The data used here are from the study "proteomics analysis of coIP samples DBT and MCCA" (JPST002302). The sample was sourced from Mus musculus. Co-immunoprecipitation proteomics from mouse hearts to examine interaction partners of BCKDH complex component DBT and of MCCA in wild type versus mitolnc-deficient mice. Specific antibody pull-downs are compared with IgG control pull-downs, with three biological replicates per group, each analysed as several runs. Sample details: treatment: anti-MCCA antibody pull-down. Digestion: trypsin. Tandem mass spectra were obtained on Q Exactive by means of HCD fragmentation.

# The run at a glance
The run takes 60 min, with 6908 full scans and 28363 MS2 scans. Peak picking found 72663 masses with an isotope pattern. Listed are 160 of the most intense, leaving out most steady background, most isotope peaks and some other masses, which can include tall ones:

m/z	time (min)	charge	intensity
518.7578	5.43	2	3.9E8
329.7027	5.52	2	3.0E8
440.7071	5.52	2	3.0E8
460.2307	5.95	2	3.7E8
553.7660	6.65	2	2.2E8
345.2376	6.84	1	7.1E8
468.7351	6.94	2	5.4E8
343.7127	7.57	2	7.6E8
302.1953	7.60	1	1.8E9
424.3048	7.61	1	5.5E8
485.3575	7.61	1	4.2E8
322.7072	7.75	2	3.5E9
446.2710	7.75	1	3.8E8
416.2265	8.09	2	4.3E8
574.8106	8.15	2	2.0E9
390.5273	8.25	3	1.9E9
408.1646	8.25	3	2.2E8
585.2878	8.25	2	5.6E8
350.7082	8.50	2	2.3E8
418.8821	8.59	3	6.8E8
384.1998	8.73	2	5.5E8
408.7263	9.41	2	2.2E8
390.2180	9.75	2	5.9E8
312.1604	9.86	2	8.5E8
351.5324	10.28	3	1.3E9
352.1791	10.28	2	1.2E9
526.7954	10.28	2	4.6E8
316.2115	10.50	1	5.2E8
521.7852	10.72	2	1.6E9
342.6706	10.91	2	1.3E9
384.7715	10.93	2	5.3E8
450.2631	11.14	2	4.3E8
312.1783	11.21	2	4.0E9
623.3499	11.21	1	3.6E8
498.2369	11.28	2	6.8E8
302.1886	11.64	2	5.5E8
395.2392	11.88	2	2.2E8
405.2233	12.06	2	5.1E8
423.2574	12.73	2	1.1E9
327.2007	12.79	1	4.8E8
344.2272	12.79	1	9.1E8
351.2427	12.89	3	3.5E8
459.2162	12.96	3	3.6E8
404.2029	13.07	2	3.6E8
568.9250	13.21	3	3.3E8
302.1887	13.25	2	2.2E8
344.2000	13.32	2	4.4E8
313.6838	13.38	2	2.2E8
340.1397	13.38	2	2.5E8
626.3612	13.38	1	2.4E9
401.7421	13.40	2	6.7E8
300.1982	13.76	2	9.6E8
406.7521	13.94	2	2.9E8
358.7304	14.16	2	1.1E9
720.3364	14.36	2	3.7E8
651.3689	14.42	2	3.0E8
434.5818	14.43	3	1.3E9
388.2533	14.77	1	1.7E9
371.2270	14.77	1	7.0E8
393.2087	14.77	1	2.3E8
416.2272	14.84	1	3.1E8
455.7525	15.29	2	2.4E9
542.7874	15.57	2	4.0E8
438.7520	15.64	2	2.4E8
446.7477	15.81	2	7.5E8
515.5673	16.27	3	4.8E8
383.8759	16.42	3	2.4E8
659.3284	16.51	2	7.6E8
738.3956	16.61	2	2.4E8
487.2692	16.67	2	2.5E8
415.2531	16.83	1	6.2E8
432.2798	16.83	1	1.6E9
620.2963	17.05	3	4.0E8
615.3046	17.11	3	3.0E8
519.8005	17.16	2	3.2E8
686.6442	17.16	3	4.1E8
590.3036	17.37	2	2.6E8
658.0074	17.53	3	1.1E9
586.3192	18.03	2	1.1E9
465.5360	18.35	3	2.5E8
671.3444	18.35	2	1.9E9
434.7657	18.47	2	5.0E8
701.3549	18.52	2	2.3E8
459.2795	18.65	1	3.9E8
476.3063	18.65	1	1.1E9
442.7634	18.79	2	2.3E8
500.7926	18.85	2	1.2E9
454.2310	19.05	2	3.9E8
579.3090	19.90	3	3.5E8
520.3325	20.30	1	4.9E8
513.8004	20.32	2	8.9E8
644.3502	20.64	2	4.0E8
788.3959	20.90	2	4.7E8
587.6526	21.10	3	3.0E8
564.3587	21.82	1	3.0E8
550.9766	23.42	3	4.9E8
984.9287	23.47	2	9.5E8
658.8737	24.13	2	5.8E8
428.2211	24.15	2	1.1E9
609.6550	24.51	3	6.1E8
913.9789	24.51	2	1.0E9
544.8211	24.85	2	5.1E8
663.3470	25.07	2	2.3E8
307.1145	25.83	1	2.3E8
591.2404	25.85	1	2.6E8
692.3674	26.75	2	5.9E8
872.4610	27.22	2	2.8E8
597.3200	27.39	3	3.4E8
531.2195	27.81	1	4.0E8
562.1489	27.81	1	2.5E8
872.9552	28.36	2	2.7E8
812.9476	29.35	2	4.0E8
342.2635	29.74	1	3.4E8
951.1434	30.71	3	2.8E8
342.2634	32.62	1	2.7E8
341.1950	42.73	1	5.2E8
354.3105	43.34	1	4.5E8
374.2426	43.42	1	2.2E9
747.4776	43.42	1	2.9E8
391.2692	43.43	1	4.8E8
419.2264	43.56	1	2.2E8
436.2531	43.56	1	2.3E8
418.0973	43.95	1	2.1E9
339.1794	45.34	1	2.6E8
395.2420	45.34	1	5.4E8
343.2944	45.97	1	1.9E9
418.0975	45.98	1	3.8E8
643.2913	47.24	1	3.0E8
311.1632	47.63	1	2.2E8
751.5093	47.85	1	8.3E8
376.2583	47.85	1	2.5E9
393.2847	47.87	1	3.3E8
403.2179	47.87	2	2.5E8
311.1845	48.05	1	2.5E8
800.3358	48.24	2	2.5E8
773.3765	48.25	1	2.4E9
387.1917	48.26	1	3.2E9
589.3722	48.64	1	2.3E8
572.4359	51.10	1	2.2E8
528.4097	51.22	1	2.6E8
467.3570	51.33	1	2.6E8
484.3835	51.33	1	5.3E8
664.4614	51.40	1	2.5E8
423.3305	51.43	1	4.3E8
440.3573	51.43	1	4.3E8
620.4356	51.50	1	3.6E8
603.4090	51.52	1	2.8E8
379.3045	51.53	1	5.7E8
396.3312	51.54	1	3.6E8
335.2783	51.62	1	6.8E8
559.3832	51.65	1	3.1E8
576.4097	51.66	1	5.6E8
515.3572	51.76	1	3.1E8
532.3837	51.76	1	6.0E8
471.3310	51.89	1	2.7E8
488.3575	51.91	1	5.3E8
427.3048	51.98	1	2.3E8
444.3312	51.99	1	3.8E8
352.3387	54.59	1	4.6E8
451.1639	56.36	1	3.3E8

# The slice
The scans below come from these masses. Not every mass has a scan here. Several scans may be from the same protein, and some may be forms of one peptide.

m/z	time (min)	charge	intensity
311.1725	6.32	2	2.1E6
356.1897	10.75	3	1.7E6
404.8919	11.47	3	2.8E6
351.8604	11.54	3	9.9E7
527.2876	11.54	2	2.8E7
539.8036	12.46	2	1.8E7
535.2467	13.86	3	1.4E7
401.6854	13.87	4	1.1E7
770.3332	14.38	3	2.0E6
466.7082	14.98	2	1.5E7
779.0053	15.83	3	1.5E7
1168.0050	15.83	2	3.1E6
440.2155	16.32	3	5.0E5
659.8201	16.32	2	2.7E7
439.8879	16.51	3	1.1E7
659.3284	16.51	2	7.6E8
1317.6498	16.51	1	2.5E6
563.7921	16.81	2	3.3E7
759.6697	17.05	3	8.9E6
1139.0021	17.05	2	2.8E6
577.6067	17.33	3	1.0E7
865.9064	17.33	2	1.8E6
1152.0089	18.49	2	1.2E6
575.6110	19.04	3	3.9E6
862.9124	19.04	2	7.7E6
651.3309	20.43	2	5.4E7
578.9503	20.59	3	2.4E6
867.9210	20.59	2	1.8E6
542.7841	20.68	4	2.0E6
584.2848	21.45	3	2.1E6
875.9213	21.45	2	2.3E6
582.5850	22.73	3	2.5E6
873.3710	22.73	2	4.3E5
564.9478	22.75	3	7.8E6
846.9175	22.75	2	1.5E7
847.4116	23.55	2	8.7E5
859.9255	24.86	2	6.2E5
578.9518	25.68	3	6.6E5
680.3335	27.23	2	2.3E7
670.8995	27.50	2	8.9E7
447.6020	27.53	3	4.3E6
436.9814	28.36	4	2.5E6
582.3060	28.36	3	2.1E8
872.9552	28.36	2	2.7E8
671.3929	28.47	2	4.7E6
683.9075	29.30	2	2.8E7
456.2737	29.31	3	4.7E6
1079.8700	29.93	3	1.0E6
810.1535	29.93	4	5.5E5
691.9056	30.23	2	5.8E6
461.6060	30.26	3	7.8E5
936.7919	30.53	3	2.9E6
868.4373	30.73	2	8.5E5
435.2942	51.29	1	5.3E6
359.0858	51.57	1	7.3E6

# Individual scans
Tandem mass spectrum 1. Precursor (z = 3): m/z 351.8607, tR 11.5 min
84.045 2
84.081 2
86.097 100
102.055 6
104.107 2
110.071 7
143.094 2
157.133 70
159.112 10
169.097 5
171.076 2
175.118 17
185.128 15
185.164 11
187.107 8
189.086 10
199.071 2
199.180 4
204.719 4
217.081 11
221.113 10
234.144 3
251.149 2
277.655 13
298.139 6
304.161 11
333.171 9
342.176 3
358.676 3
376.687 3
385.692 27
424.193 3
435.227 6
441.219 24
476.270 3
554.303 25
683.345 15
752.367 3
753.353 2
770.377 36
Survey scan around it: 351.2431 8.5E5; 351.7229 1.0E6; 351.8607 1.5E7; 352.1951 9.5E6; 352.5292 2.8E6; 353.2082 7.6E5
Proposed peptides:
1. ALVSQ[Deamidated]LHER, 99%
Fragment assignments:
175.12,y1
304.16,y2
441.22,y3
221.11,y3(2+)
554.30,y4
277.66,y4(2+)
683.35,y5
342.18,y5(2+)
770.38,y6
385.69,y6(2+)
435.23,y7(2+)
185.13,b2
424.19,y3-NH3
333.17,y5-H2O(2+)
752.37,y6-H2O
753.35,y6-NH3
376.69,y6-H2O(2+)
157.13,a2
159.11,internal VS-CO
169.10,internal VS-H2O
187.11,internal VS
189.09,internal SQ[Deamidated]-CO
199.07,internal SQ[Deamidated]-H2O
217.08,internal SQ[Deamidated]
251.15,internal LH
84.05,imm(E-H2O)
86.10,imm(L/I)
102.06,imm(E)
110.07,imm(H)

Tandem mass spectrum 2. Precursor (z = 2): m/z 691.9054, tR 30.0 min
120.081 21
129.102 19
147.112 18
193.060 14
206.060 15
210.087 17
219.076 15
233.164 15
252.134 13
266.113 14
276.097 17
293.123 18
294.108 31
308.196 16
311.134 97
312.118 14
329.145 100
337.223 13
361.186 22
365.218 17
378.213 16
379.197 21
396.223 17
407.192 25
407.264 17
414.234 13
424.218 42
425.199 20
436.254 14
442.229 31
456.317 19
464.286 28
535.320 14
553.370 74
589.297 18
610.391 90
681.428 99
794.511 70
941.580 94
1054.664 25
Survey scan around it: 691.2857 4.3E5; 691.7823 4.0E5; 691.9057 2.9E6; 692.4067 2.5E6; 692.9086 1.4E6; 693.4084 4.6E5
Proposed peptides:
1. [Acetyl]-QGTIFLAGPPLVK, 85%
Fragment assignments:
147.11,y1
456.32,y4
553.37,y5
610.39,y6
681.43,y7
794.51,y8
941.58,y9
1054.66,y10
329.15,b3
442.23,b4
589.30,b5
129.10,y1-H2O
210.09,b2-H2O
311.13,b3-H2O
312.12,b3-NH3
424.22,b4-H2O
425.20,b4-NH3
414.23,a4
252.13,internal GPP
308.20,internal PPL
365.22,internal GPPL
407.26,internal PPLV
120.08,imm(F)

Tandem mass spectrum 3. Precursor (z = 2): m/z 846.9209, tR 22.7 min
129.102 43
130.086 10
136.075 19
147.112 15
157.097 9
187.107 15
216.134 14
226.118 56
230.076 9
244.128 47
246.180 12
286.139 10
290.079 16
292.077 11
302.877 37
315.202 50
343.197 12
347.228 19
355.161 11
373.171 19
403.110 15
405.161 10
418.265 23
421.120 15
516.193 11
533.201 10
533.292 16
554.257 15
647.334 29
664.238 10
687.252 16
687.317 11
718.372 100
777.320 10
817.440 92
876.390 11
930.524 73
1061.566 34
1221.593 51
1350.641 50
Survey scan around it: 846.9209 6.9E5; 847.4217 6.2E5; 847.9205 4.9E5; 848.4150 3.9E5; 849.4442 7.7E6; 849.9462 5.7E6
Proposed peptides:
1. VSGVEC[Carbamidomethyl]MIVANDATVK, 99%
Fragment assignments:
147.11,y1
246.18,y2
347.23,y3
418.27,y4
533.29,y5
647.33,y6
718.37,y7
817.44,y8
930.52,y9
1061.57,y10
1221.59,y11
1350.64,y12
187.11,b2
244.13,b3
343.20,b4
876.39,b8
129.10,y1-H2O
130.09,y1-NH3
226.12,b3-H2O
216.13,a3
315.20,a4
157.10,internal GV
230.08,internal ND
286.14,internal GVE
290.08,internal EC[Carbamidomethyl]
292.08,internal C[Carbamidomethyl]M
373.17,internal SGVE
403.11,internal EC[Carbamidomethyl]M-H2O
405.16,internal C[Carbamidomethyl]MI
421.12,internal EC[Carbamidomethyl]M

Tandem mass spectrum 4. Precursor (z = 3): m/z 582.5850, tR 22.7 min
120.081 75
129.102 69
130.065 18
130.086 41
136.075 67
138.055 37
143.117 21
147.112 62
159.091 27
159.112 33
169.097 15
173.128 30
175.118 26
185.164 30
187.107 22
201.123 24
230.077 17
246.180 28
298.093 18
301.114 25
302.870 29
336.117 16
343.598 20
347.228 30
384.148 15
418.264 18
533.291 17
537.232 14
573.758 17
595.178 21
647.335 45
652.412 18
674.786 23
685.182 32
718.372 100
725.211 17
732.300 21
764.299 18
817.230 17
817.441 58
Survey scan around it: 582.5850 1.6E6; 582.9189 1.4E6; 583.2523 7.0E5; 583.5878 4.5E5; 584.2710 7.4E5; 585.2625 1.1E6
Compared with scan 3, the neutral mass is about 52.91 Da heavier. Recurring here: scan 3's y1, y2, y3, y4, y5, y6, y7 and y8.
Proposed peptides:
1. VSGVEC[Carbamidomethyl]MIVANDATVK with an iron(III) ion in place of three protons (+52.911 Da) (unlocalised), 90%
Fragment assignments:
147.11,y1
246.18,y2
347.23,y3
418.26,y4
533.29,y5
647.34,y6
718.37,y7
817.44,y8
187.11,b2
685.18,b6
129.10,y1-H2O
130.09,y1-NH3
201.12,y4-NH3(2+)
169.10,b2-H2O
159.11,a2
230.08,internal ND
301.11,internal AND

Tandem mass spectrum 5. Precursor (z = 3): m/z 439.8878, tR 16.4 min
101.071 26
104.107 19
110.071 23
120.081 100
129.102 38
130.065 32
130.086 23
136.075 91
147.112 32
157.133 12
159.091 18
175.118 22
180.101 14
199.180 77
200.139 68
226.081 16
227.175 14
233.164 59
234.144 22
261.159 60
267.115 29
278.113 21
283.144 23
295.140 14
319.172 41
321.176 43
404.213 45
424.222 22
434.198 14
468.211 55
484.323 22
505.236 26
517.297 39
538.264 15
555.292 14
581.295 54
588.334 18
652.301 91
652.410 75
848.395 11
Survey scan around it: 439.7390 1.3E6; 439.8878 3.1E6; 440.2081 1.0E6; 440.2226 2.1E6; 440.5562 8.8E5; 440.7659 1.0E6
Proposed peptides:
1. IFYNQAIM[Oxidation]SSK, 99%
Fragment assignments:
147.11,y1
234.14,y2
321.18,y3
468.21,y4
581.30,y5
261.16,b2
424.22,b3
538.26,b4
129.10,y1-H2O
130.09,y1-NH3
404.21,y4-CH4SO
517.30,y5-CH4SO
588.33,y6-CH4SO
233.16,a2
278.11,internal YN
101.07,imm(Q)
120.08,imm(F)
136.08,imm(Y)

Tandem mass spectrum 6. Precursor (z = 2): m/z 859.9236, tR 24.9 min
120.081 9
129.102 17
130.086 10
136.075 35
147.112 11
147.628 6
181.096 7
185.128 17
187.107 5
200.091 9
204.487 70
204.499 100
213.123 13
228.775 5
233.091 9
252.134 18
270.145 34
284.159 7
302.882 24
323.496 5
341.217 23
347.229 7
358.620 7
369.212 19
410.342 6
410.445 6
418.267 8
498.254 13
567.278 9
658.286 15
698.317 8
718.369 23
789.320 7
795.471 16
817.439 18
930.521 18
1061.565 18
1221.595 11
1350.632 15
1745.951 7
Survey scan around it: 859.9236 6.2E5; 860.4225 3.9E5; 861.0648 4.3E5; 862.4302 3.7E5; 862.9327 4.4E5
Against scan 3, this peptide measures about 26.01 Da heavier. Shared peaks include that scan's y3, y4, y7, y8, y9, y10, y11 and y12. Moved by the same mass: scan 3's b4 to 369.21.
Proposed peptides:
1. [Delta:H(2)C(2)]-VSGVEC[Carbamidomethyl]MIVANDATVK, 90%
Fragment assignments:
147.11,y1
347.23,y3
418.27,y4
718.37,y7
817.44,y8
930.52,y9
1061.57,y10
1221.60,y11
1350.63,y12
213.12,b2
270.15,b3
369.21,b4
498.25,b5
658.29,b6
789.32,b7
129.10,y1-H2O
130.09,y1-NH3
252.13,b3-H2O
185.13,a2
341.22,a4

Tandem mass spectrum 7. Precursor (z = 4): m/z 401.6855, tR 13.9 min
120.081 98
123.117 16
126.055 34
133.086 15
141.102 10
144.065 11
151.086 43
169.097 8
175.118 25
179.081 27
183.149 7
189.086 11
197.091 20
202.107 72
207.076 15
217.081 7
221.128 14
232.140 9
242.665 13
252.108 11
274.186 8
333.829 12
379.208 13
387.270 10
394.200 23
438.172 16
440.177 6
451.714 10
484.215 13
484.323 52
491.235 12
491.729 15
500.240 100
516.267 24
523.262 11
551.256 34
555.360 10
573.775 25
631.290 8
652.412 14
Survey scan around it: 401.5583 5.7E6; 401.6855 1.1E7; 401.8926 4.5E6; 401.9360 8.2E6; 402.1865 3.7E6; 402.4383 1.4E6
Proposed peptides:
1. [Acetyl]-QADTFPDRDHFGR, 85%
Fragment assignments:
175.12,y1
232.14,y2
379.21,y3
516.27,y4
631.29,y5
394.20,y6(2+)
451.71,y7(2+)
500.24,y8(2+)
333.83,y8(3+)
573.78,y9(2+)
491.24,y8-H2O(2+)
491.73,y8-NH3(2+)
440.18,b4-H2O
189.09,internal DT-CO
217.08,internal DT
484.22,internal PDRD
120.08,imm(F)

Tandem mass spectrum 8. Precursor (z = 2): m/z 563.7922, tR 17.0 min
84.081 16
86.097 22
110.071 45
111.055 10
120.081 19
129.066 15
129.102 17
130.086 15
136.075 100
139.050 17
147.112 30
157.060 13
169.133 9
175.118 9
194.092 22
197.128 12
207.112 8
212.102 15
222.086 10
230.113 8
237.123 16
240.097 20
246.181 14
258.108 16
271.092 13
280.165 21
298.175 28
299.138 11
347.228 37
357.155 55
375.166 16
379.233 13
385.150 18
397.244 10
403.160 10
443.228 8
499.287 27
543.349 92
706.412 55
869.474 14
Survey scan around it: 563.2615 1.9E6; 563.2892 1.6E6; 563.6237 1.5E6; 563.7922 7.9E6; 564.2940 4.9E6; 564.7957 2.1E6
Proposed peptides:
1. [Acetyl]-GGTYYPVTVK, 85%
Fragment assignments:
147.11,y1
246.18,y2
347.23,y3
543.35,y5
706.41,y6
869.47,y7
157.06,b2
258.11,b3
129.10,y1-H2O
130.09,y1-NH3
139.05,b2-H2O
240.10,b3-H2O
403.16,b4-H2O
129.07,a2
230.11,a3
169.13,internal PV-CO
197.13,internal PV
280.17,internal PVT-H2O
298.18,internal PVT
397.24,internal PVTV
84.08,imm(K-NH3)
136.08,imm(Y)

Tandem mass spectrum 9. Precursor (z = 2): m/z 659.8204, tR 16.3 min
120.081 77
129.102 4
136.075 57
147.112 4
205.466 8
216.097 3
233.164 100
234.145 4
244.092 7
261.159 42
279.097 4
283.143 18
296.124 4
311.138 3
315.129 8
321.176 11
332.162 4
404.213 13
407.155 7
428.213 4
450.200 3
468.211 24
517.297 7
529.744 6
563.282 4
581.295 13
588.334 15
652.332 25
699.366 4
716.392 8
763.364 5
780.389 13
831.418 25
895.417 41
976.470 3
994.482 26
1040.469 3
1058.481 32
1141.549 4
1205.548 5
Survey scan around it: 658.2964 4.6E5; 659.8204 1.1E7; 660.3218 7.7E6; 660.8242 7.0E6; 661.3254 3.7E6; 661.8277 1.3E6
Compared with scan 5, this peptide measures about 0.98 Da heavier. The peaks in common include that scan's b2, y1, y2, y3, y4 and y5.
Proposed peptides:
1. IFYN[Deamidated]QAIM[Oxidation]SSK, 99%
Fragment assignments:
147.11,y1
234.15,y2
321.18,y3
468.21,y4
581.30,y5
652.33,y6
780.39,y7
895.42,y8
1058.48,y9
529.74,y9(2+)
1205.55,y10
261.16,b2
129.10,y1-H2O
404.21,y4-CH4SO
450.20,y4-H2O
517.30,y5-CH4SO
563.28,y5-H2O
588.33,y6-CH4SO
716.39,y7-CH4SO
763.36,y7-NH3
831.42,y8-CH4SO
994.48,y9-CH4SO
1040.47,y9-H2O
1141.55,y10-CH4SO
233.16,a2
216.10,internal N[Deamidated]Q-CO
244.09,internal N[Deamidated]Q
279.10,internal YN[Deamidated]
283.14,internal FY-CO
311.14,internal FY
315.13,internal N[Deamidated]QA
332.16,internal AIM[Oxidation]
407.16,internal YN[Deamidated]Q
428.21,internal N[Deamidated]QAI
120.08,imm(F)
136.08,imm(Y)

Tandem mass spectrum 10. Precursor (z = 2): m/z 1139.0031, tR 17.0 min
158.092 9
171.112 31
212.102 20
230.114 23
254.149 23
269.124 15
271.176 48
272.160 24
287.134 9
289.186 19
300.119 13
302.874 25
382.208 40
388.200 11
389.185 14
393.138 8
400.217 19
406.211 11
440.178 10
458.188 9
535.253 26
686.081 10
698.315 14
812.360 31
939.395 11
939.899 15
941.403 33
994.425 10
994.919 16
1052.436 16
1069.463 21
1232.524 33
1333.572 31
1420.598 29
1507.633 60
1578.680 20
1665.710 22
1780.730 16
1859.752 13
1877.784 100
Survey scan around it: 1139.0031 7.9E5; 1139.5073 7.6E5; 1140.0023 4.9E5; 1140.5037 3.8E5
Proposed peptides:
1. LGTQPDSASSTYQENYEQMK, 99%
Fragment assignments:
406.21,y3
535.25,y4
698.32,y5
812.36,y6
941.40,y7
1069.46,y8
1232.52,y9
1333.57,y10
1420.60,y11
1507.63,y12
1578.68,y13
1665.71,y14
1780.73,y15
1877.78,y16
939.40,y16(2+)
171.11,b2
272.16,b3
400.22,b4
388.20,y3-H2O
389.19,y3-NH3
1052.44,y8-NH3
994.43,y17-H2O(2+)
994.92,y17-NH3(2+)
254.15,b3-H2O
382.21,b4-H2O
212.10,internal TQ-H2O
230.11,internal TQ
269.12,internal GTQ-H2O
287.13,internal GTQ
300.12,internal PDS
458.19,internal PDSAS
939.90,y16(2+) isotope

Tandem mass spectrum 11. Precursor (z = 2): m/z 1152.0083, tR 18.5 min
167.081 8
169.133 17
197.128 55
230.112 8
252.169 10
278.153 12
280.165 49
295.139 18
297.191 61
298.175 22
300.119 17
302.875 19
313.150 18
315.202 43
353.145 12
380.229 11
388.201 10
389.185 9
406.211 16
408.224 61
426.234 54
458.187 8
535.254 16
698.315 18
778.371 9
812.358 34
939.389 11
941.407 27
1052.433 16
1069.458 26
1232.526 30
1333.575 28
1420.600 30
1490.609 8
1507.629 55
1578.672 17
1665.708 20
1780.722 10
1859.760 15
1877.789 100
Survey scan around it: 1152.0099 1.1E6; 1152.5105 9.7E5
Against scan 10, the neutral mass is about 26.01 Da heavier. The peaks in common include scan 10's y10, y11, y12, y13, y14, y15, y16 and y16(2+). Shifted by that mass: scan 10's b2 to 197.13, b3 to 298.18, b4 to 426.23.
Proposed peptides:
1. [Delta:H(2)C(2)]-LGTQPDSASSTYQENYEQMK, 90%
Fragment assignments:
278.15,y2
406.21,y3
535.25,y4
698.32,y5
812.36,y6
941.41,y7
1069.46,y8
1232.53,y9
1333.58,y10
1420.60,y11
1507.63,y12
1578.67,y13
1665.71,y14
1780.72,y15
1877.79,y16
939.39,y16(2+)
197.13,b2
298.18,b3
426.23,b4
388.20,y3-H2O
389.19,y3-NH3
1052.43,y8-NH3
1490.61,y12-NH3
1859.76,y16-H2O
280.17,b3-H2O
408.22,b4-H2O
778.37,b8-H2O
169.13,a2
230.11,internal TQ
300.12,internal PDS
458.19,internal PDSAS

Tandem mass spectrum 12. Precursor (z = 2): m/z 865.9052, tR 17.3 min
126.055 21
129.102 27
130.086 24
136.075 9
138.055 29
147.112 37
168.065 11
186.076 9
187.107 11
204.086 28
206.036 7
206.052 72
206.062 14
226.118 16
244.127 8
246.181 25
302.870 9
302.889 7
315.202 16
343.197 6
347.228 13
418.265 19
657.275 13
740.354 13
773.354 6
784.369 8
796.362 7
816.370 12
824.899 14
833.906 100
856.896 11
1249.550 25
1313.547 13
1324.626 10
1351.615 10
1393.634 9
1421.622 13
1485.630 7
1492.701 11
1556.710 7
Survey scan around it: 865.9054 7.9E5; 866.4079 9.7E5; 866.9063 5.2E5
Relative to scan 3, the neutral mass is about 37.97 Da heavier. Shared peaks include scan 3's b2, b3, b4, y1, y2, y3 and y4.
Proposed peptides:
1. VSGVEC[Carbamidomethyl]M[Oxidation]IVANDATVK + a sodium ion in place of a proton (+21.982 Da) (site open), 90%
Fragment assignments:
147.11,y1
246.18,y2
347.23,y3
418.27,y4
740.35,y7
816.37,y15(2+)
187.11,b2
244.13,b3
343.20,b4
1313.55,b12
1485.63,b14
129.10,y1-H2O
130.09,y1-NH3
784.37,y15-CH4SO(2+)
226.12,b3-H2O
1249.55,b12-CH4SO
1421.62,b14-CH4SO
315.20,a4
833.91,precursor-CH4SO(2+)
856.90,precursor-H2O(2+)

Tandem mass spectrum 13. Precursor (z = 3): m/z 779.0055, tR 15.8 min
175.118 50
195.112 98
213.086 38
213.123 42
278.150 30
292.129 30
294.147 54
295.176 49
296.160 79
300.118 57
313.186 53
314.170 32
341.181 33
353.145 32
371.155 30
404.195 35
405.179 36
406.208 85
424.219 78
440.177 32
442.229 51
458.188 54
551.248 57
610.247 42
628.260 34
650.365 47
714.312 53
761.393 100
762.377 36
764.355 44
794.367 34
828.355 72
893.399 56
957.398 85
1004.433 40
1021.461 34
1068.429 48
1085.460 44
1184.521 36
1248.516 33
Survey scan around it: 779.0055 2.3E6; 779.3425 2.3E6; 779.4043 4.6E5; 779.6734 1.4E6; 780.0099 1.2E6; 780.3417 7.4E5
Proposed peptides:
1. [Acetyl]-LGTQPDSASSTYQENYEQM[Oxidation]K, 90%
Fragment assignments:
294.15,y2
551.25,y4
714.31,y5
828.36,y6
957.40,y7
1085.46,y8
1248.52,y9
213.12,b2
314.17,b3
442.23,b4
404.20,y3-H2O
405.18,y3-NH3
764.36,y6-CH4SO
893.40,y7-CH4SO
1021.46,y8-CH4SO
1068.43,y8-NH3
1184.52,y9-CH4SO
195.11,b2-H2O
296.16,b3-H2O
424.22,b4-H2O
794.37,b8-H2O
213.09,internal PD
292.13,internal YQ
300.12,internal PDS
371.16,internal PDSA
458.19,internal PDSAS

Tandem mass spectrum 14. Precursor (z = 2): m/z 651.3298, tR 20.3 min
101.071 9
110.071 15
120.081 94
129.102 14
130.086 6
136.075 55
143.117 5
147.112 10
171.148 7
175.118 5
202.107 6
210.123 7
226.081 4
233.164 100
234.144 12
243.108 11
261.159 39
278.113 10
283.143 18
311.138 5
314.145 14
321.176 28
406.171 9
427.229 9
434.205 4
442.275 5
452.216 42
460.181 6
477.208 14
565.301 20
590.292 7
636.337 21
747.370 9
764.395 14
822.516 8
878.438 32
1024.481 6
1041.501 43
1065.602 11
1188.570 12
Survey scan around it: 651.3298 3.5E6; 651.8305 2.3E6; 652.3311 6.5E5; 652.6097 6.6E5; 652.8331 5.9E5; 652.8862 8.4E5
Against scan 5, this peptide measures about 16.00 Da lighter. Recurring here: scan 5's b2, y1, y2 and y3. Moved by the same mass: scan 5's y4 to 452.22, y5 to 565.30.
Proposed peptides:
1. IFYNQAIMSSK, 99%
Fragment assignments:
147.11,y1
234.14,y2
321.18,y3
452.22,y4
565.30,y5
636.34,y6
764.40,y7
878.44,y8
1041.50,y9
1188.57,y10
261.16,b2
129.10,y1-H2O
130.09,y1-NH3
434.21,y4-H2O
747.37,y7-NH3
1024.48,y9-NH3
233.16,a2
243.11,internal NQ
278.11,internal YN
283.14,internal FY-CO
311.14,internal FY
314.15,internal NQA
406.17,internal YNQ
427.23,internal NQAI
477.21,internal YNQA
101.07,imm(Q)
120.08,imm(F)
136.08,imm(Y)

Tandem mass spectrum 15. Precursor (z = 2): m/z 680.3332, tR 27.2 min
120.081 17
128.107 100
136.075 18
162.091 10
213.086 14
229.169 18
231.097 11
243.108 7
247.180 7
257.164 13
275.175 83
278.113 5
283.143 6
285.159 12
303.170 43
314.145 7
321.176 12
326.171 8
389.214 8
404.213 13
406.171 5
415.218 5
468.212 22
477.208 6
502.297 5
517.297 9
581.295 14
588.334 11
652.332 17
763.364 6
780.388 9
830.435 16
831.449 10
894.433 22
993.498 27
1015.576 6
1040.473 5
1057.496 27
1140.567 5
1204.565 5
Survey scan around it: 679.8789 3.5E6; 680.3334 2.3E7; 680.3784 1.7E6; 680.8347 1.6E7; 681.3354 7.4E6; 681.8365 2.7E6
Relative to scan 5, this peptide measures about 42.01 Da heavier. The peaks in common include scan 5's y3, y4 and y5. Moved by the same mass: scan 5's b2 to 303.17.
Proposed peptides:
1. [Acetyl]-IFYNQAIM[Oxidation]SSK, 80%
Fragment assignments:
321.18,y3
468.21,y4
581.30,y5
652.33,y6
780.39,y7
894.43,y8
1057.50,y9
1204.57,y10
303.17,b2
404.21,y4-CH4SO
517.30,y5-CH4SO
588.33,y6-CH4SO
763.36,y7-NH3
830.44,y8-CH4SO
993.50,y9-CH4SO
1040.47,y9-NH3
1140.57,y10-CH4SO
285.16,b2-H2O
128.11,a1
275.18,a2
243.11,internal NQ
278.11,internal YN
314.15,internal NQA
406.17,internal YNQ
477.21,internal YNQA
120.08,imm(F)
136.08,imm(Y)

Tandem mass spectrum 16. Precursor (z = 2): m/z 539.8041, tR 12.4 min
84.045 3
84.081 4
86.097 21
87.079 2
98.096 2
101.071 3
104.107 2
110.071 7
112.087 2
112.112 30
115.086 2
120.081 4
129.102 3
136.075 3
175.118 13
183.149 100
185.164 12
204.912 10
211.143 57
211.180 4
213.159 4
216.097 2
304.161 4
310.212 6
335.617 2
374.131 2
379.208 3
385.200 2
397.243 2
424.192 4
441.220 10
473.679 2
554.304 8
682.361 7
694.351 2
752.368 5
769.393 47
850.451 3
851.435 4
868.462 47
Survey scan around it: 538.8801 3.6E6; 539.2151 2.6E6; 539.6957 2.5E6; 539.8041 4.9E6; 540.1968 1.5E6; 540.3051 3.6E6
Compared with scan 1, the neutral mass is about 25.03 Da heavier. Shared peaks include that scan's y1, y2, y3 and y4.
Proposed peptides:
1. [Delta:H(2)C(2)]-ALVSQLHER, 80%
Fragment assignments:
175.12,y1
304.16,y2
441.22,y3
554.30,y4
682.36,y5
769.39,y6
385.20,y6(2+)
868.46,y7
211.14,b2
310.21,b3
397.24,b4
424.19,y3-NH3
752.37,y6-NH3
850.45,y7-H2O
851.44,y7-NH3
183.15,a2
185.16,internal LV-CO
213.16,internal LV
216.10,internal SQ
379.21,internal QLH
84.05,imm(E-H2O)
86.10,imm(L/I)
101.07,imm(Q)
110.07,imm(H)
112.09,imm(R-NH3)

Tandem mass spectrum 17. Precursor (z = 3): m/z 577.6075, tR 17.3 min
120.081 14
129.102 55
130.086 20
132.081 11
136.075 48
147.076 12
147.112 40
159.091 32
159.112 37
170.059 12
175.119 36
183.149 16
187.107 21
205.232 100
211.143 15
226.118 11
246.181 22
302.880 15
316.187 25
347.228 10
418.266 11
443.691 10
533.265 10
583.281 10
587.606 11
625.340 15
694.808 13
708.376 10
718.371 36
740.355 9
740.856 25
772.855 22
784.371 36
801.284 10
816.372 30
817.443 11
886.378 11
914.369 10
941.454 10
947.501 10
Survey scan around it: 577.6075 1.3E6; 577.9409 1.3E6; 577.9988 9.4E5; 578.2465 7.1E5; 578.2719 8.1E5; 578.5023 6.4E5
The same neutral mass as scan 12, at another charge and at about the same time. A modification may sit on another residue here, which would move the fragments between the two sites. The peaks in common include scan 12's b2, y1, y2, y3, y4 and y15(2+).
Proposed peptides:
1. VSGVEC[Carbamidomethyl]M[Oxidation]IVANDATVK plus a sodium ion in place of a proton (+21.982 Da), site not determined, 90%
Fragment assignments:
147.11,y1
246.18,y2
347.23,y3
418.27,y4
718.37,y7
817.44,y8
694.81,y12(2+)
772.86,y14(2+)
816.37,y15(2+)
187.11,b2
801.28,b7
914.37,b8
129.10,y1-H2O
130.09,y1-NH3
740.86,y14-CH4SO(2+)
784.37,y15-CH4SO(2+)
226.12,b3-H2O
159.11,a2
886.38,a8

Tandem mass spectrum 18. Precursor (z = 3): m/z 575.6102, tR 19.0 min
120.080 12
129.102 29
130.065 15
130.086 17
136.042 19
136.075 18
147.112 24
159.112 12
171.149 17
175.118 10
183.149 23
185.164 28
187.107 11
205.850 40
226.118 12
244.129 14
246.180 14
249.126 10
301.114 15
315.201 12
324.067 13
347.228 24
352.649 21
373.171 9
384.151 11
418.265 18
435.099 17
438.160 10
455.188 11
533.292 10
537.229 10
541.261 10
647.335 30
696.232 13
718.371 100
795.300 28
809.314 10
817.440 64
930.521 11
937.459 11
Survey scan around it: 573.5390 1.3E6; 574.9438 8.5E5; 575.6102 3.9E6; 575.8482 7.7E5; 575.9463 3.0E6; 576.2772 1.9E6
Relative to scan 3, this peptide measures about 31.98 Da heavier. Recurring here: that scan's y2, y3, y4, y5, y6, y7, y8 and y9.
Proposed peptides:
1. VSGVEC[Carbamidomethyl]M[Dioxidation]IVANDATVK, 85%
Fragment assignments:
147.11,y1
246.18,y2
347.23,y3
418.27,y4
533.29,y5
647.34,y6
718.37,y7
817.44,y8
930.52,y9
187.11,b2
244.13,b3
795.30,b7
129.10,y1-H2O
130.09,y1-NH3
226.12,b3-H2O
159.11,a2
301.11,internal AND
324.07,internal C[Carbamidomethyl]M[Dioxidation]
373.17,internal SGVE

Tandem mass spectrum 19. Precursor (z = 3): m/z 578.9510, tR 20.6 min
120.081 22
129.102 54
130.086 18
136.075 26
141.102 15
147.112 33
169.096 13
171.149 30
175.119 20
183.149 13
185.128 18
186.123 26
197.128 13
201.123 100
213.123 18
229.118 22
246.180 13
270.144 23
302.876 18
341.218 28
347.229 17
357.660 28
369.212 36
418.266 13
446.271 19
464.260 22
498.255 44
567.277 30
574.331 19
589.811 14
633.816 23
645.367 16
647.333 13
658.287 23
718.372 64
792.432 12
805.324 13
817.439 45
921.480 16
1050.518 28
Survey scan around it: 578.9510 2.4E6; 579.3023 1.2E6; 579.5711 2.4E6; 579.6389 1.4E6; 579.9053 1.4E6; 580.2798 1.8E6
Compared with scan 6, the neutral mass is about 16.00 Da heavier. Shared peaks include that scan's b4, b5, b6, y1, y3, y4, y7 and y8. Shifted by that mass: scan 6's b7 to 805.32.
Proposed peptides:
1. [Delta:H(2)C(2)]-VSGVEC[Carbamidomethyl]M[Oxidation]IVANDATVK, 90%
Fragment assignments:
147.11,y1
246.18,y2
347.23,y3
418.27,y4
647.33,y6
718.37,y7
817.44,y8
213.12,b2
270.14,b3
369.21,b4
498.26,b5
658.29,b6
805.32,b7
129.10,y1-H2O
130.09,y1-NH3
201.12,y4-NH3(2+)
185.13,a2
341.22,a4
229.12,internal VE

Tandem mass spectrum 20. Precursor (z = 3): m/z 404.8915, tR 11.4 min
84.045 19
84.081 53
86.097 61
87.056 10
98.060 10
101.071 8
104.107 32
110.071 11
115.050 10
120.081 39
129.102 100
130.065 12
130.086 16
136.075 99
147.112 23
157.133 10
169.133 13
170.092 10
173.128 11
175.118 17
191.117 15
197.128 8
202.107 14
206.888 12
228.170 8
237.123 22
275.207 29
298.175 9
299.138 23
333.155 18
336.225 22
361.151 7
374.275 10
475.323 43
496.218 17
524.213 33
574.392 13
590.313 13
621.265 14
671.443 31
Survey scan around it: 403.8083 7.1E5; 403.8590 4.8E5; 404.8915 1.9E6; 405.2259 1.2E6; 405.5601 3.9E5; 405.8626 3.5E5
Proposed peptides:
1. GGTYYPVTVKK, 99%
Fragment assignments:
147.11,y1
275.21,y2
374.28,y3
475.32,y4
574.39,y5
671.44,y6
336.23,y6(2+)
115.05,b2
129.10,y1-H2O
130.09,y1-NH3
361.15,b4-H2O
524.21,b5-H2O
621.27,b6-H2O
87.06,a2
298.18,internal PVT
84.08,imm(K-NH3)
136.08,imm(Y)

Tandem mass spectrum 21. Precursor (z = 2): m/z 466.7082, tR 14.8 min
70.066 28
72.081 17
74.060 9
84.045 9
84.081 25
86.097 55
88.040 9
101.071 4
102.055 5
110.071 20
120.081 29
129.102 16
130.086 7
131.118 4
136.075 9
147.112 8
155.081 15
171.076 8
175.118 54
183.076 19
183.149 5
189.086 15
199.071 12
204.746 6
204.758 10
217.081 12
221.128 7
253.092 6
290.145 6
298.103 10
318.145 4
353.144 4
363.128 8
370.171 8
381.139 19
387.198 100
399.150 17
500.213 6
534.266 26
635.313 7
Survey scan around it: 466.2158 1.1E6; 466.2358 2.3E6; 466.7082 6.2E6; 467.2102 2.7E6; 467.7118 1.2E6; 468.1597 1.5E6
Proposed peptides:
1. [Gln->pyro-Glu]-QADTFPDR, 99%
Fragment assignments:
175.12,y1
290.15,y2
387.20,y3
534.27,y4
635.31,y5
183.08,b2
298.10,b3
399.15,b4
370.17,y3-NH3
381.14,b4-H2O
84.05,a1
155.08,a2
189.09,internal DT-CO
199.07,internal DT-H2O
217.08,internal DT
70.07,imm(P)
74.06,imm(T)
88.04,imm(D)
101.07,imm(Q)
120.08,imm(F)

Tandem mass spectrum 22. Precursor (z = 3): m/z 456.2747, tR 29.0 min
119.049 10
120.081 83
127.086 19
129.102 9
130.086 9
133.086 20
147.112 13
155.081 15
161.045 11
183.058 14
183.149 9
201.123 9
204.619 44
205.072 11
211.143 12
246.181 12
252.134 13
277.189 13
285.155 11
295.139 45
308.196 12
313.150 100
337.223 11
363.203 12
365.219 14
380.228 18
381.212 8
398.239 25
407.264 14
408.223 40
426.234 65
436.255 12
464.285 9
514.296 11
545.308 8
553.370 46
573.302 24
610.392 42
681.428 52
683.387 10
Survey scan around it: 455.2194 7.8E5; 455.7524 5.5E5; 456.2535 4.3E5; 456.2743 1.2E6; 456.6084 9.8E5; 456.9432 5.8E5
Relative to scan 2, this peptide measures about 15.99 Da lighter. Recurring here: scan 2's y1, y5, y6 and y7. Shifted by that mass: scan 2's b3 to 313.15, b4 to 426.23, b5 to 573.30.
Proposed peptides:
1. [Delta:H(2)C(2)]-QGTIFLAGPPLVK, 90%
Fragment assignments:
147.11,y1
246.18,y2
553.37,y5
277.19,y5(2+)
610.39,y6
681.43,y7
155.08,b1
313.15,b3
426.23,b4
573.30,b5
129.10,y1-H2O
130.09,y1-NH3
295.14,b3-H2O
408.22,b4-H2O
127.09,a1
285.16,a3
398.24,a4
545.31,a5
183.15,internal PL-CO
211.14,internal PL
252.13,internal GPP
308.20,internal PPL
365.22,internal GPPL
407.26,internal PPLV
120.08,imm(F)

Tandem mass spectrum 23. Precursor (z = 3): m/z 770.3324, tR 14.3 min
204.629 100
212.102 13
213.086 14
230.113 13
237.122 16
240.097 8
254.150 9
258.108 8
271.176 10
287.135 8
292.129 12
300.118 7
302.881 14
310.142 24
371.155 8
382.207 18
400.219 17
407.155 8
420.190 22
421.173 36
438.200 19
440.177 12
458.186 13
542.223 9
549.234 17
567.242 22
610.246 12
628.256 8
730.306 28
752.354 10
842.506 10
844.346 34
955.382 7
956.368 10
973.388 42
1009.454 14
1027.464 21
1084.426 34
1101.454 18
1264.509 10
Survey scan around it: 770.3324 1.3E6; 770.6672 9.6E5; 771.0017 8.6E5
Proposed peptides:
1. LGTQPDSASSTYQENYEQM[Dioxidation]K, 40%
Fragment assignments:
310.14,y2
438.20,y3
567.24,y4
730.31,y5
844.35,y6
973.39,y7
1101.45,y8
1264.51,y9
955.38,y16(2+)
400.22,b4
292.13,y2-H2O
420.19,y3-H2O
421.17,y3-NH3
549.23,y4-H2O
956.37,y7-NH3
1084.43,y8-NH3
542.22,y8-H2O(2+)
254.15,b3-H2O
382.21,b4-H2O
752.35,b8-H2O
1027.46,b11-H2O
212.10,internal TQ-H2O
213.09,internal PD
230.11,internal TQ
240.10,internal QE-H2O
258.11,internal QE
287.14,internal GTQ
300.12,internal PDS
371.16,internal PDSA
407.16,internal ENY
458.19,internal PDSAS

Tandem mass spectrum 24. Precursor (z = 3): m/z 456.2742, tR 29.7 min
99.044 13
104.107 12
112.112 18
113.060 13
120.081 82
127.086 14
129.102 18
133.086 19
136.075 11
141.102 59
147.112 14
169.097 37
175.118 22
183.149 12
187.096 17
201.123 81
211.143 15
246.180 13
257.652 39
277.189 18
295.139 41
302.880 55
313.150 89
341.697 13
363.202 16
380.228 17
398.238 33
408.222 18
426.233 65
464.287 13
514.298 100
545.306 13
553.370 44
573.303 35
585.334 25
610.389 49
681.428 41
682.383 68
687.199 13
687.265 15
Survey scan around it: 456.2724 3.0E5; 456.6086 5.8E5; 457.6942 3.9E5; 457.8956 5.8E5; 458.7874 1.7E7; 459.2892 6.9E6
Same precursor as scan 22. Recurring here: scan 22's b4, b5, y1, y2, y5, y5(2+), y6 and y7.
Proposed peptides:
1. [Delta:H(2)C(2)]-QGTIFLAGPPLVK, 90%
Fragment assignments:
147.11,y1
246.18,y2
553.37,y5
277.19,y5(2+)
610.39,y6
681.43,y7
313.15,b3
426.23,b4
573.30,b5
129.10,y1-H2O
295.14,b3-H2O
408.22,b4-H2O
127.09,a1
398.24,a4
545.31,a5
183.15,internal PL-CO
211.14,internal PL
120.08,imm(F)

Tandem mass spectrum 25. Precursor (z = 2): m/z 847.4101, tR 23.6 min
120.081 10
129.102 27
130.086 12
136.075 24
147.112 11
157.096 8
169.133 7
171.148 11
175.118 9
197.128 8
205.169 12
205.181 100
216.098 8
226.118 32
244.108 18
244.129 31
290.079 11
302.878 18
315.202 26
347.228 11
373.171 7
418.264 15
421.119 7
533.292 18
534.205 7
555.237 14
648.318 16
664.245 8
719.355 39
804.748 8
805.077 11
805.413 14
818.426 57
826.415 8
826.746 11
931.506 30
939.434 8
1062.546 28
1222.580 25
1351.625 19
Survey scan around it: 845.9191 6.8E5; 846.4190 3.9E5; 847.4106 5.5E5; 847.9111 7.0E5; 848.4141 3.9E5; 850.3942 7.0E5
Against scan 3, this peptide measures about 0.98 Da heavier. Shared peaks include that scan's b3, y1, y3, y4 and y5. Moved by the same mass: scan 3's y6 to 648.32, y7 to 719.36, y8 to 818.43, y9 to 931.51, y10 to 1062.55.
Proposed peptides:
1. VSGVEC[Carbamidomethyl]MIVAN[Deamidated]DATVK, 98%
Fragment assignments:
147.11,y1
347.23,y3
418.26,y4
533.29,y5
648.32,y6
719.36,y7
818.43,y8
931.51,y9
1062.55,y10
1222.58,y11
1351.63,y12
244.13,b3
129.10,y1-H2O
130.09,y1-NH3
226.12,b3-H2O
157.10,internal GV
290.08,internal EC[Carbamidomethyl]
373.17,internal SGVE
421.12,internal EC[Carbamidomethyl]M
534.21,internal EC[Carbamidomethyl]MI

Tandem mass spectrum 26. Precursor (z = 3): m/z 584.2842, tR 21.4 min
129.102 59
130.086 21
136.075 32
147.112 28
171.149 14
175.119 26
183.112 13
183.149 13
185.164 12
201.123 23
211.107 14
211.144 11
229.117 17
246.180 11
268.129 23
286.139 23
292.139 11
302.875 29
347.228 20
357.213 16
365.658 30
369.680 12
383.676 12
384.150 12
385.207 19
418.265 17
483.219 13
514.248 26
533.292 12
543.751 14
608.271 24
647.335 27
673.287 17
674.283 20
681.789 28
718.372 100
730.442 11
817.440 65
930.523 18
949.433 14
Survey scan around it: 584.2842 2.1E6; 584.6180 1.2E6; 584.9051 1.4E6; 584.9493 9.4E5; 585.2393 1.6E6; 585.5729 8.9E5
Against scan 19, the neutral mass is about 16.00 Da heavier. The peaks in common include scan 19's y1, y2, y3, y4, y6, y7 and y8. Moved by the same mass: scan 19's b2 to 229.12, b3 to 286.14, b4 to 385.21, b5 to 514.25, b6 to 674.28.
Proposed peptides:
1. [Acetyl]-VSGVEC[Carbamidomethyl]M[Oxidation]IVANDATVK, 90%
Fragment assignments:
147.11,y1
246.18,y2
347.23,y3
418.27,y4
533.29,y5
647.34,y6
718.37,y7
817.44,y8
930.52,y9
229.12,b2
286.14,b3
385.21,b4
514.25,b5
674.28,b6
129.10,y1-H2O
130.09,y1-NH3
211.11,b2-H2O
268.13,b3-H2O
201.12,a2
357.21,a4

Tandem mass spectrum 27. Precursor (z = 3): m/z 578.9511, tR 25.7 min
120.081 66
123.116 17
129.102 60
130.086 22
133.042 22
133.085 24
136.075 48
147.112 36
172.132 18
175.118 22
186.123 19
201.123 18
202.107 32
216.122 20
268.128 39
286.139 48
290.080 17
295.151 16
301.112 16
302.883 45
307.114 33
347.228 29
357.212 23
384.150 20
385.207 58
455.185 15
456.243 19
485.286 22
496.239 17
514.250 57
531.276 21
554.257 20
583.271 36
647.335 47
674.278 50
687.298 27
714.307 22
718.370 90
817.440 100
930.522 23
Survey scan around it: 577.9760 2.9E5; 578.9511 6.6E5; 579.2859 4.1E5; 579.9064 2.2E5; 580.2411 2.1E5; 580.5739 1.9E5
Compared with scan 26, this peptide measures about 16.00 Da lighter. Shared peaks include that scan's b5, b6, y1, y3, y6, y7, y8 and y9.
Proposed peptides:
1. [Acetyl]-VSGVEC[Carbamidomethyl]MIVANDATVK, 90%
Fragment assignments:
147.11,y1
347.23,y3
647.34,y6
718.37,y7
817.44,y8
930.52,y9
286.14,b3
385.21,b4
514.25,b5
674.28,b6
129.10,y1-H2O
130.09,y1-NH3
268.13,b3-H2O
496.24,b5-H2O
201.12,a2
357.21,a4
290.08,internal EC[Carbamidomethyl]
301.11,internal AND
133.04,imm(C(cam))

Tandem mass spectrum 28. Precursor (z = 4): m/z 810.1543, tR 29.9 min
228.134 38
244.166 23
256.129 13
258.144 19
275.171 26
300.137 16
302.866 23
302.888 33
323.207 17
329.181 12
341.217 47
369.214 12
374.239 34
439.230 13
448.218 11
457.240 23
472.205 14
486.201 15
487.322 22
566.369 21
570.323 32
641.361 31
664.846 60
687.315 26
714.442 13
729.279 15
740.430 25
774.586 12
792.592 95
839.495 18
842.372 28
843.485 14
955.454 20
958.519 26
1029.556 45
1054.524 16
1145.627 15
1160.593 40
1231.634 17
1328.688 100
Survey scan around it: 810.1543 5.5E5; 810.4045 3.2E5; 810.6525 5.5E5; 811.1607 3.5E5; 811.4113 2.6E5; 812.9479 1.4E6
Proposed peptides:
1. NITQIAVVM[Oxidation]GSC[Carbamidomethyl]TAGGAYVPAMADENIIVQK, 99%
Fragment assignments:
275.17,y2
374.24,y3
487.32,y4
244.17,y4(2+)
843.49,y7
958.52,y8
1029.56,y9
1160.59,y10
1231.63,y11
1328.69,y12
664.85,y12(2+)
228.13,b2
329.18,b3
457.24,b4
570.32,b5
641.36,b6
740.43,b7
839.50,b8
258.14,y2-NH3
439.23,b4-H2O
300.14,internal PAM
341.22,internal NII
472.21,internal DENI
486.20,internal PAMAD

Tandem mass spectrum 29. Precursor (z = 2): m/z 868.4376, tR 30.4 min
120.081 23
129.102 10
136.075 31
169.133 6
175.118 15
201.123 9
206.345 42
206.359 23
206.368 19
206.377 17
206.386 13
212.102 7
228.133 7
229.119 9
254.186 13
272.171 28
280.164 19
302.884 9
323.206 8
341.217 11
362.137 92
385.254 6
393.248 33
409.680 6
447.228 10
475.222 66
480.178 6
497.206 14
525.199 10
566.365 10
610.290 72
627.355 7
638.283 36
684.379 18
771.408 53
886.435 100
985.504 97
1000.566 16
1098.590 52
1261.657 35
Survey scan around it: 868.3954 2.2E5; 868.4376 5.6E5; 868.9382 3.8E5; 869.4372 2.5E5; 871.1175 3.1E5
Proposed peptides:
1. LPC[Trioxidation]IYLVDSGGANLPR, 85%
Fragment assignments:
175.12,y1
272.17,y2
385.25,y3
627.36,y6
684.38,y7
771.41,y8
886.44,y9
985.50,y10
1098.59,y11
1261.66,y12
362.14,b3
475.22,b4
638.28,b5
447.23,a4
610.29,a5
228.13,internal NL
525.20,internal PC[Trioxidation]IY
136.08,imm(Y)

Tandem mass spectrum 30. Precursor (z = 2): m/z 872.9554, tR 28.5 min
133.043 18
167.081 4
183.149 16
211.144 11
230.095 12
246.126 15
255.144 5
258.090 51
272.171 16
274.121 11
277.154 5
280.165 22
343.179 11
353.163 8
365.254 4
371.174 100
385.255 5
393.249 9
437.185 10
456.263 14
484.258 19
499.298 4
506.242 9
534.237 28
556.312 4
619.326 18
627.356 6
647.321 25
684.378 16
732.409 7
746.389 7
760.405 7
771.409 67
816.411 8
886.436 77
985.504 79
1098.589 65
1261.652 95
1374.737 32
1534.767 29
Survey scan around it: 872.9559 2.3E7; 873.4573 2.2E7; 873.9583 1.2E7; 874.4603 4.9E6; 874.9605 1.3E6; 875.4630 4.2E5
Compared with scan 29, the neutral mass is about 9.04 Da heavier. The peaks in common include scan 29's y3, y6, y7, y8, y9, y10, y11 and y12. Shifted by that mass: that scan's b3 to 371.17, b4 to 484.26, b5 to 647.32.
Proposed peptides:
1. LPC[Carbamidomethyl]IYLVDSGGANLPR, 99%
Fragment assignments:
272.17,y2
385.26,y3
499.30,y4
627.36,y6
684.38,y7
771.41,y8
886.44,y9
985.50,y10
1098.59,y11
1261.65,y12
1374.74,y13
1534.77,y14
816.41,y15(2+)
211.14,b2
371.17,b3
484.26,b4
647.32,b5
760.41,b6
255.14,y2-NH3
353.16,b3-H2O
183.15,a2
343.18,a3
456.26,a4
619.33,a5
732.41,a6
230.10,internal PC[Carbamidomethyl]-CO
246.13,internal C[Carbamidomethyl]I-CO
258.09,internal PC[Carbamidomethyl]
274.12,internal C[Carbamidomethyl]I
277.15,internal IY
437.19,internal C[Carbamidomethyl]IY
534.24,internal PC[Carbamidomethyl]IY
746.39,internal PC[Carbamidomethyl]IYLV
133.04,imm(C(cam))

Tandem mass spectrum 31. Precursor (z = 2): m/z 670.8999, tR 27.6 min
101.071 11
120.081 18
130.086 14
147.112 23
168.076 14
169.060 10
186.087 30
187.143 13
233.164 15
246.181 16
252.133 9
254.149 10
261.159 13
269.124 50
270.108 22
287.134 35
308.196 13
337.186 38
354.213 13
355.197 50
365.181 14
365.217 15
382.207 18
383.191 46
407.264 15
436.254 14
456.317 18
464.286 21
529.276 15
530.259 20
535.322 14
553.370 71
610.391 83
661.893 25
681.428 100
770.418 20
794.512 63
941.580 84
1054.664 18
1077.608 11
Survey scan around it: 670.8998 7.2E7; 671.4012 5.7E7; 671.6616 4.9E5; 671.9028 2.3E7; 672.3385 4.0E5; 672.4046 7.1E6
Compared with scan 24, the neutral mass is about 26.02 Da lighter. Shared peaks include scan 24's y1, y2, y5, y6 and y7. Shifted by that mass: that scan's b3 to 287.13.
Proposed peptides:
1. QGTIFLAGPPLVK, 99%
Fragment assignments:
147.11,y1
246.18,y2
456.32,y4
553.37,y5
610.39,y6
681.43,y7
794.51,y8
941.58,y9
1054.66,y10
186.09,b2
287.13,b3
130.09,y1-NH3
168.08,b2-H2O
169.06,b2-NH3
269.12,b3-H2O
270.11,b3-NH3
382.21,b4-H2O
383.19,b4-NH3
529.28,b5-H2O
530.26,b5-NH3
770.42,b8-H2O
1077.61,b11-H2O
101.07,a1
661.89,precursor-H2O(2+)
233.16,internal IF-CO
252.13,internal GPP
261.16,internal IF
308.20,internal PPL
365.22,internal GPPL
407.26,internal PPLV
120.08,imm(F)

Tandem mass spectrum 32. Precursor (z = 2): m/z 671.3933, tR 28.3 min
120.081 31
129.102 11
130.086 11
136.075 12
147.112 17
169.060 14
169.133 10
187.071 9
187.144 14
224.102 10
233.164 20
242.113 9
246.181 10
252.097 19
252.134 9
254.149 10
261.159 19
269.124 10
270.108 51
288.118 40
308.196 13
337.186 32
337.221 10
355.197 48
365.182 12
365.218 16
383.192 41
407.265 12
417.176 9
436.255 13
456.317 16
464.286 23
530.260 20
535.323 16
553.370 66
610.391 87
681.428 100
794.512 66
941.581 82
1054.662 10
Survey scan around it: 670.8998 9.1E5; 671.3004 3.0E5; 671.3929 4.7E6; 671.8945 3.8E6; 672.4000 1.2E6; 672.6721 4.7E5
Against scan 31, this peptide measures about 0.99 Da heavier. Shared peaks include that scan's y2, y4, y5, y6, y7, y8, y9 and y10. Moved by the same mass: that scan's b2 to 187.07, b3 to 288.12.
Proposed peptides:
1. Q[Deamidated]GTIFLAGPPLVK, 99%
Fragment assignments:
147.11,y1
246.18,y2
456.32,y4
553.37,y5
610.39,y6
681.43,y7
794.51,y8
941.58,y9
1054.66,y10
187.07,b2
288.12,b3
129.10,y1-H2O
130.09,y1-NH3
169.06,b2-H2O
270.11,b3-H2O
383.19,b4-H2O
530.26,b5-H2O
233.16,internal IF-CO
252.13,internal GPP
261.16,internal IF
308.20,internal PPL
365.22,internal GPPL
407.27,internal PPLV
120.08,imm(F)

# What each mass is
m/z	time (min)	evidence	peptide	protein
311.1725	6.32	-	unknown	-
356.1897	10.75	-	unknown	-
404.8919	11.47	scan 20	GGTYYPVTVKK	Mccc2
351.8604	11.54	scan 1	ALVSQ[Deamidated]LHER	Mccc2
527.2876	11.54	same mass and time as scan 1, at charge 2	ALVSQ[Deamidated]LHER	Mccc2
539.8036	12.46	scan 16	[Delta:H(2)C(2)]-ALVSQLHER (uncertain)	Mccc2, if the peptide is right
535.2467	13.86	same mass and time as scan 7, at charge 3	[Acetyl]-QADTFPDRDHFGR	Mccc2
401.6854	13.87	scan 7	[Acetyl]-QADTFPDRDHFGR	Mccc2
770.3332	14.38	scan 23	LGTQPDSASSTYQENYEQM[Dioxidation]K (only a guess)	Mccc2, if the peptide is right
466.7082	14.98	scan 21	[Gln->pyro-Glu]-QADTFPDR	Mccc2
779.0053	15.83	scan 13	[Acetyl]-LGTQPDSASSTYQENYEQM[Oxidation]K	Mccc2
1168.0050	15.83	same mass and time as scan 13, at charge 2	[Acetyl]-LGTQPDSASSTYQENYEQM[Oxidation]K	Mccc2
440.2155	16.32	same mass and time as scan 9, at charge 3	IFYN[Deamidated]QAIM[Oxidation]SSK	Mccc2
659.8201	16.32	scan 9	IFYN[Deamidated]QAIM[Oxidation]SSK	Mccc2
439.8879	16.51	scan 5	IFYNQAIM[Oxidation]SSK	Mccc2
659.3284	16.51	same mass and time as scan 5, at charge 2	IFYNQAIM[Oxidation]SSK	Mccc2
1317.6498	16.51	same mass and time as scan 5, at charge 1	IFYNQAIM[Oxidation]SSK	Mccc2
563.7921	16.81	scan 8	[Acetyl]-GGTYYPVTVK	Mccc2
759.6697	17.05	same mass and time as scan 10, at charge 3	LGTQPDSASSTYQENYEQMK	Mccc2
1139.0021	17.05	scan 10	LGTQPDSASSTYQENYEQMK	Mccc2
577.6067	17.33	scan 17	VSGVEC[Carbamidomethyl]M[Oxidation]IVANDATVK + a sodium ion in place of a proton (+21.982 Da) (site open)	Mccc2
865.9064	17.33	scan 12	VSGVEC[Carbamidomethyl]M[Oxidation]IVANDATVK with a sodium ion in place of a proton (+21.982 Da); the site is not settled	Mccc2
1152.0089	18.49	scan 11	[Delta:H(2)C(2)]-LGTQPDSASSTYQENYEQMK	Mccc2
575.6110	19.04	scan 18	VSGVEC[Carbamidomethyl]M[Dioxidation]IVANDATVK	Mccc2
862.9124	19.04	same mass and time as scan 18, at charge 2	VSGVEC[Carbamidomethyl]M[Dioxidation]IVANDATVK	Mccc2
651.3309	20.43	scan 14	IFYNQAIMSSK	Mccc2
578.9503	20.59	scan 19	[Delta:H(2)C(2)]-VSGVEC[Carbamidomethyl]M[Oxidation]IVANDATVK	Mccc2
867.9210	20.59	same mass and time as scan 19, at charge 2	[Delta:H(2)C(2)]-VSGVEC[Carbamidomethyl]M[Oxidation]IVANDATVK	Mccc2
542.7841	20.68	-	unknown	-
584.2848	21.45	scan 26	[Acetyl]-VSGVEC[Carbamidomethyl]M[Oxidation]IVANDATVK	Mccc2
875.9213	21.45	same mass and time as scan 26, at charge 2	[Acetyl]-VSGVEC[Carbamidomethyl]M[Oxidation]IVANDATVK	Mccc2
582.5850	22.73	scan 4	VSGVEC[Carbamidomethyl]MIVANDATVK + an iron(III) ion in place of three protons (+52.911 Da) (site open)	Mccc2
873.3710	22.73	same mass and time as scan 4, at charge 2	VSGVEC[Carbamidomethyl]MIVANDATVK and an iron(III) ion in place of three protons (+52.911 Da), position not fixed by the fragments	Mccc2
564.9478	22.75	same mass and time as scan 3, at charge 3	VSGVEC[Carbamidomethyl]MIVANDATVK	Mccc2
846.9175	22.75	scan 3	VSGVEC[Carbamidomethyl]MIVANDATVK	Mccc2
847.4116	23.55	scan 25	VSGVEC[Carbamidomethyl]MIVAN[Deamidated]DATVK	Mccc2
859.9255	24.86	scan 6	[Delta:H(2)C(2)]-VSGVEC[Carbamidomethyl]MIVANDATVK	Mccc2
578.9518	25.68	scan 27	[Acetyl]-VSGVEC[Carbamidomethyl]MIVANDATVK	Mccc2
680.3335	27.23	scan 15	[Acetyl]-IFYNQAIM[Oxidation]SSK (uncertain)	Mccc2, if the peptide is right
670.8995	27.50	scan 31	QGTIFLAGPPLVK	Mccc2
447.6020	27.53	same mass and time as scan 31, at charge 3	QGTIFLAGPPLVK	Mccc2
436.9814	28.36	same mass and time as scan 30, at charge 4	LPC[Carbamidomethyl]IYLVDSGGANLPR	Mccc2
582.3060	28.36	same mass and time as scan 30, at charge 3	LPC[Carbamidomethyl]IYLVDSGGANLPR	Mccc2
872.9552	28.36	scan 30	LPC[Carbamidomethyl]IYLVDSGGANLPR	Mccc2
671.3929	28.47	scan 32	Q[Deamidated]GTIFLAGPPLVK	Mccc2
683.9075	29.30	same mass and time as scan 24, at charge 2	[Delta:H(2)C(2)]-QGTIFLAGPPLVK	Mccc2
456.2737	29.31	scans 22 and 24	[Delta:H(2)C(2)]-QGTIFLAGPPLVK	Mccc2
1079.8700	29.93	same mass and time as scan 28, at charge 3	NITQIAVVM[Oxidation]GSC[Carbamidomethyl]TAGGAYVPAMADENIIVQK	Mccc2
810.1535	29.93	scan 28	NITQIAVVM[Oxidation]GSC[Carbamidomethyl]TAGGAYVPAMADENIIVQK	Mccc2
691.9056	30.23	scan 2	[Acetyl]-QGTIFLAGPPLVK	Mccc2
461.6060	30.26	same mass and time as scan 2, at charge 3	[Acetyl]-QGTIFLAGPPLVK	Mccc2
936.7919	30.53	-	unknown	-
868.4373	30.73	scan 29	LPC[Trioxidation]IYLVDSGGANLPR	Mccc2
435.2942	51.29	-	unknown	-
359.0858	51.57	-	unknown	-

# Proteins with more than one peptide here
- Scans 1, 2, 3, 4, 5, 6, 7, 8, 9, 10, 11, 12, 13, 14, 17, 18, 19, 20, 21, 22, 24, 25, 26, 27, 28, 29, 30, 31 and 32: 11 peptides of Methylcrotonoyl-CoA carboxylase beta chain, mitochondrial (Mccc2, Q3ULD5). These scans cover residues 31-59, 126-152 and 165-248 of its 563 residues. Scans 15, 16 and 23 may belong here too.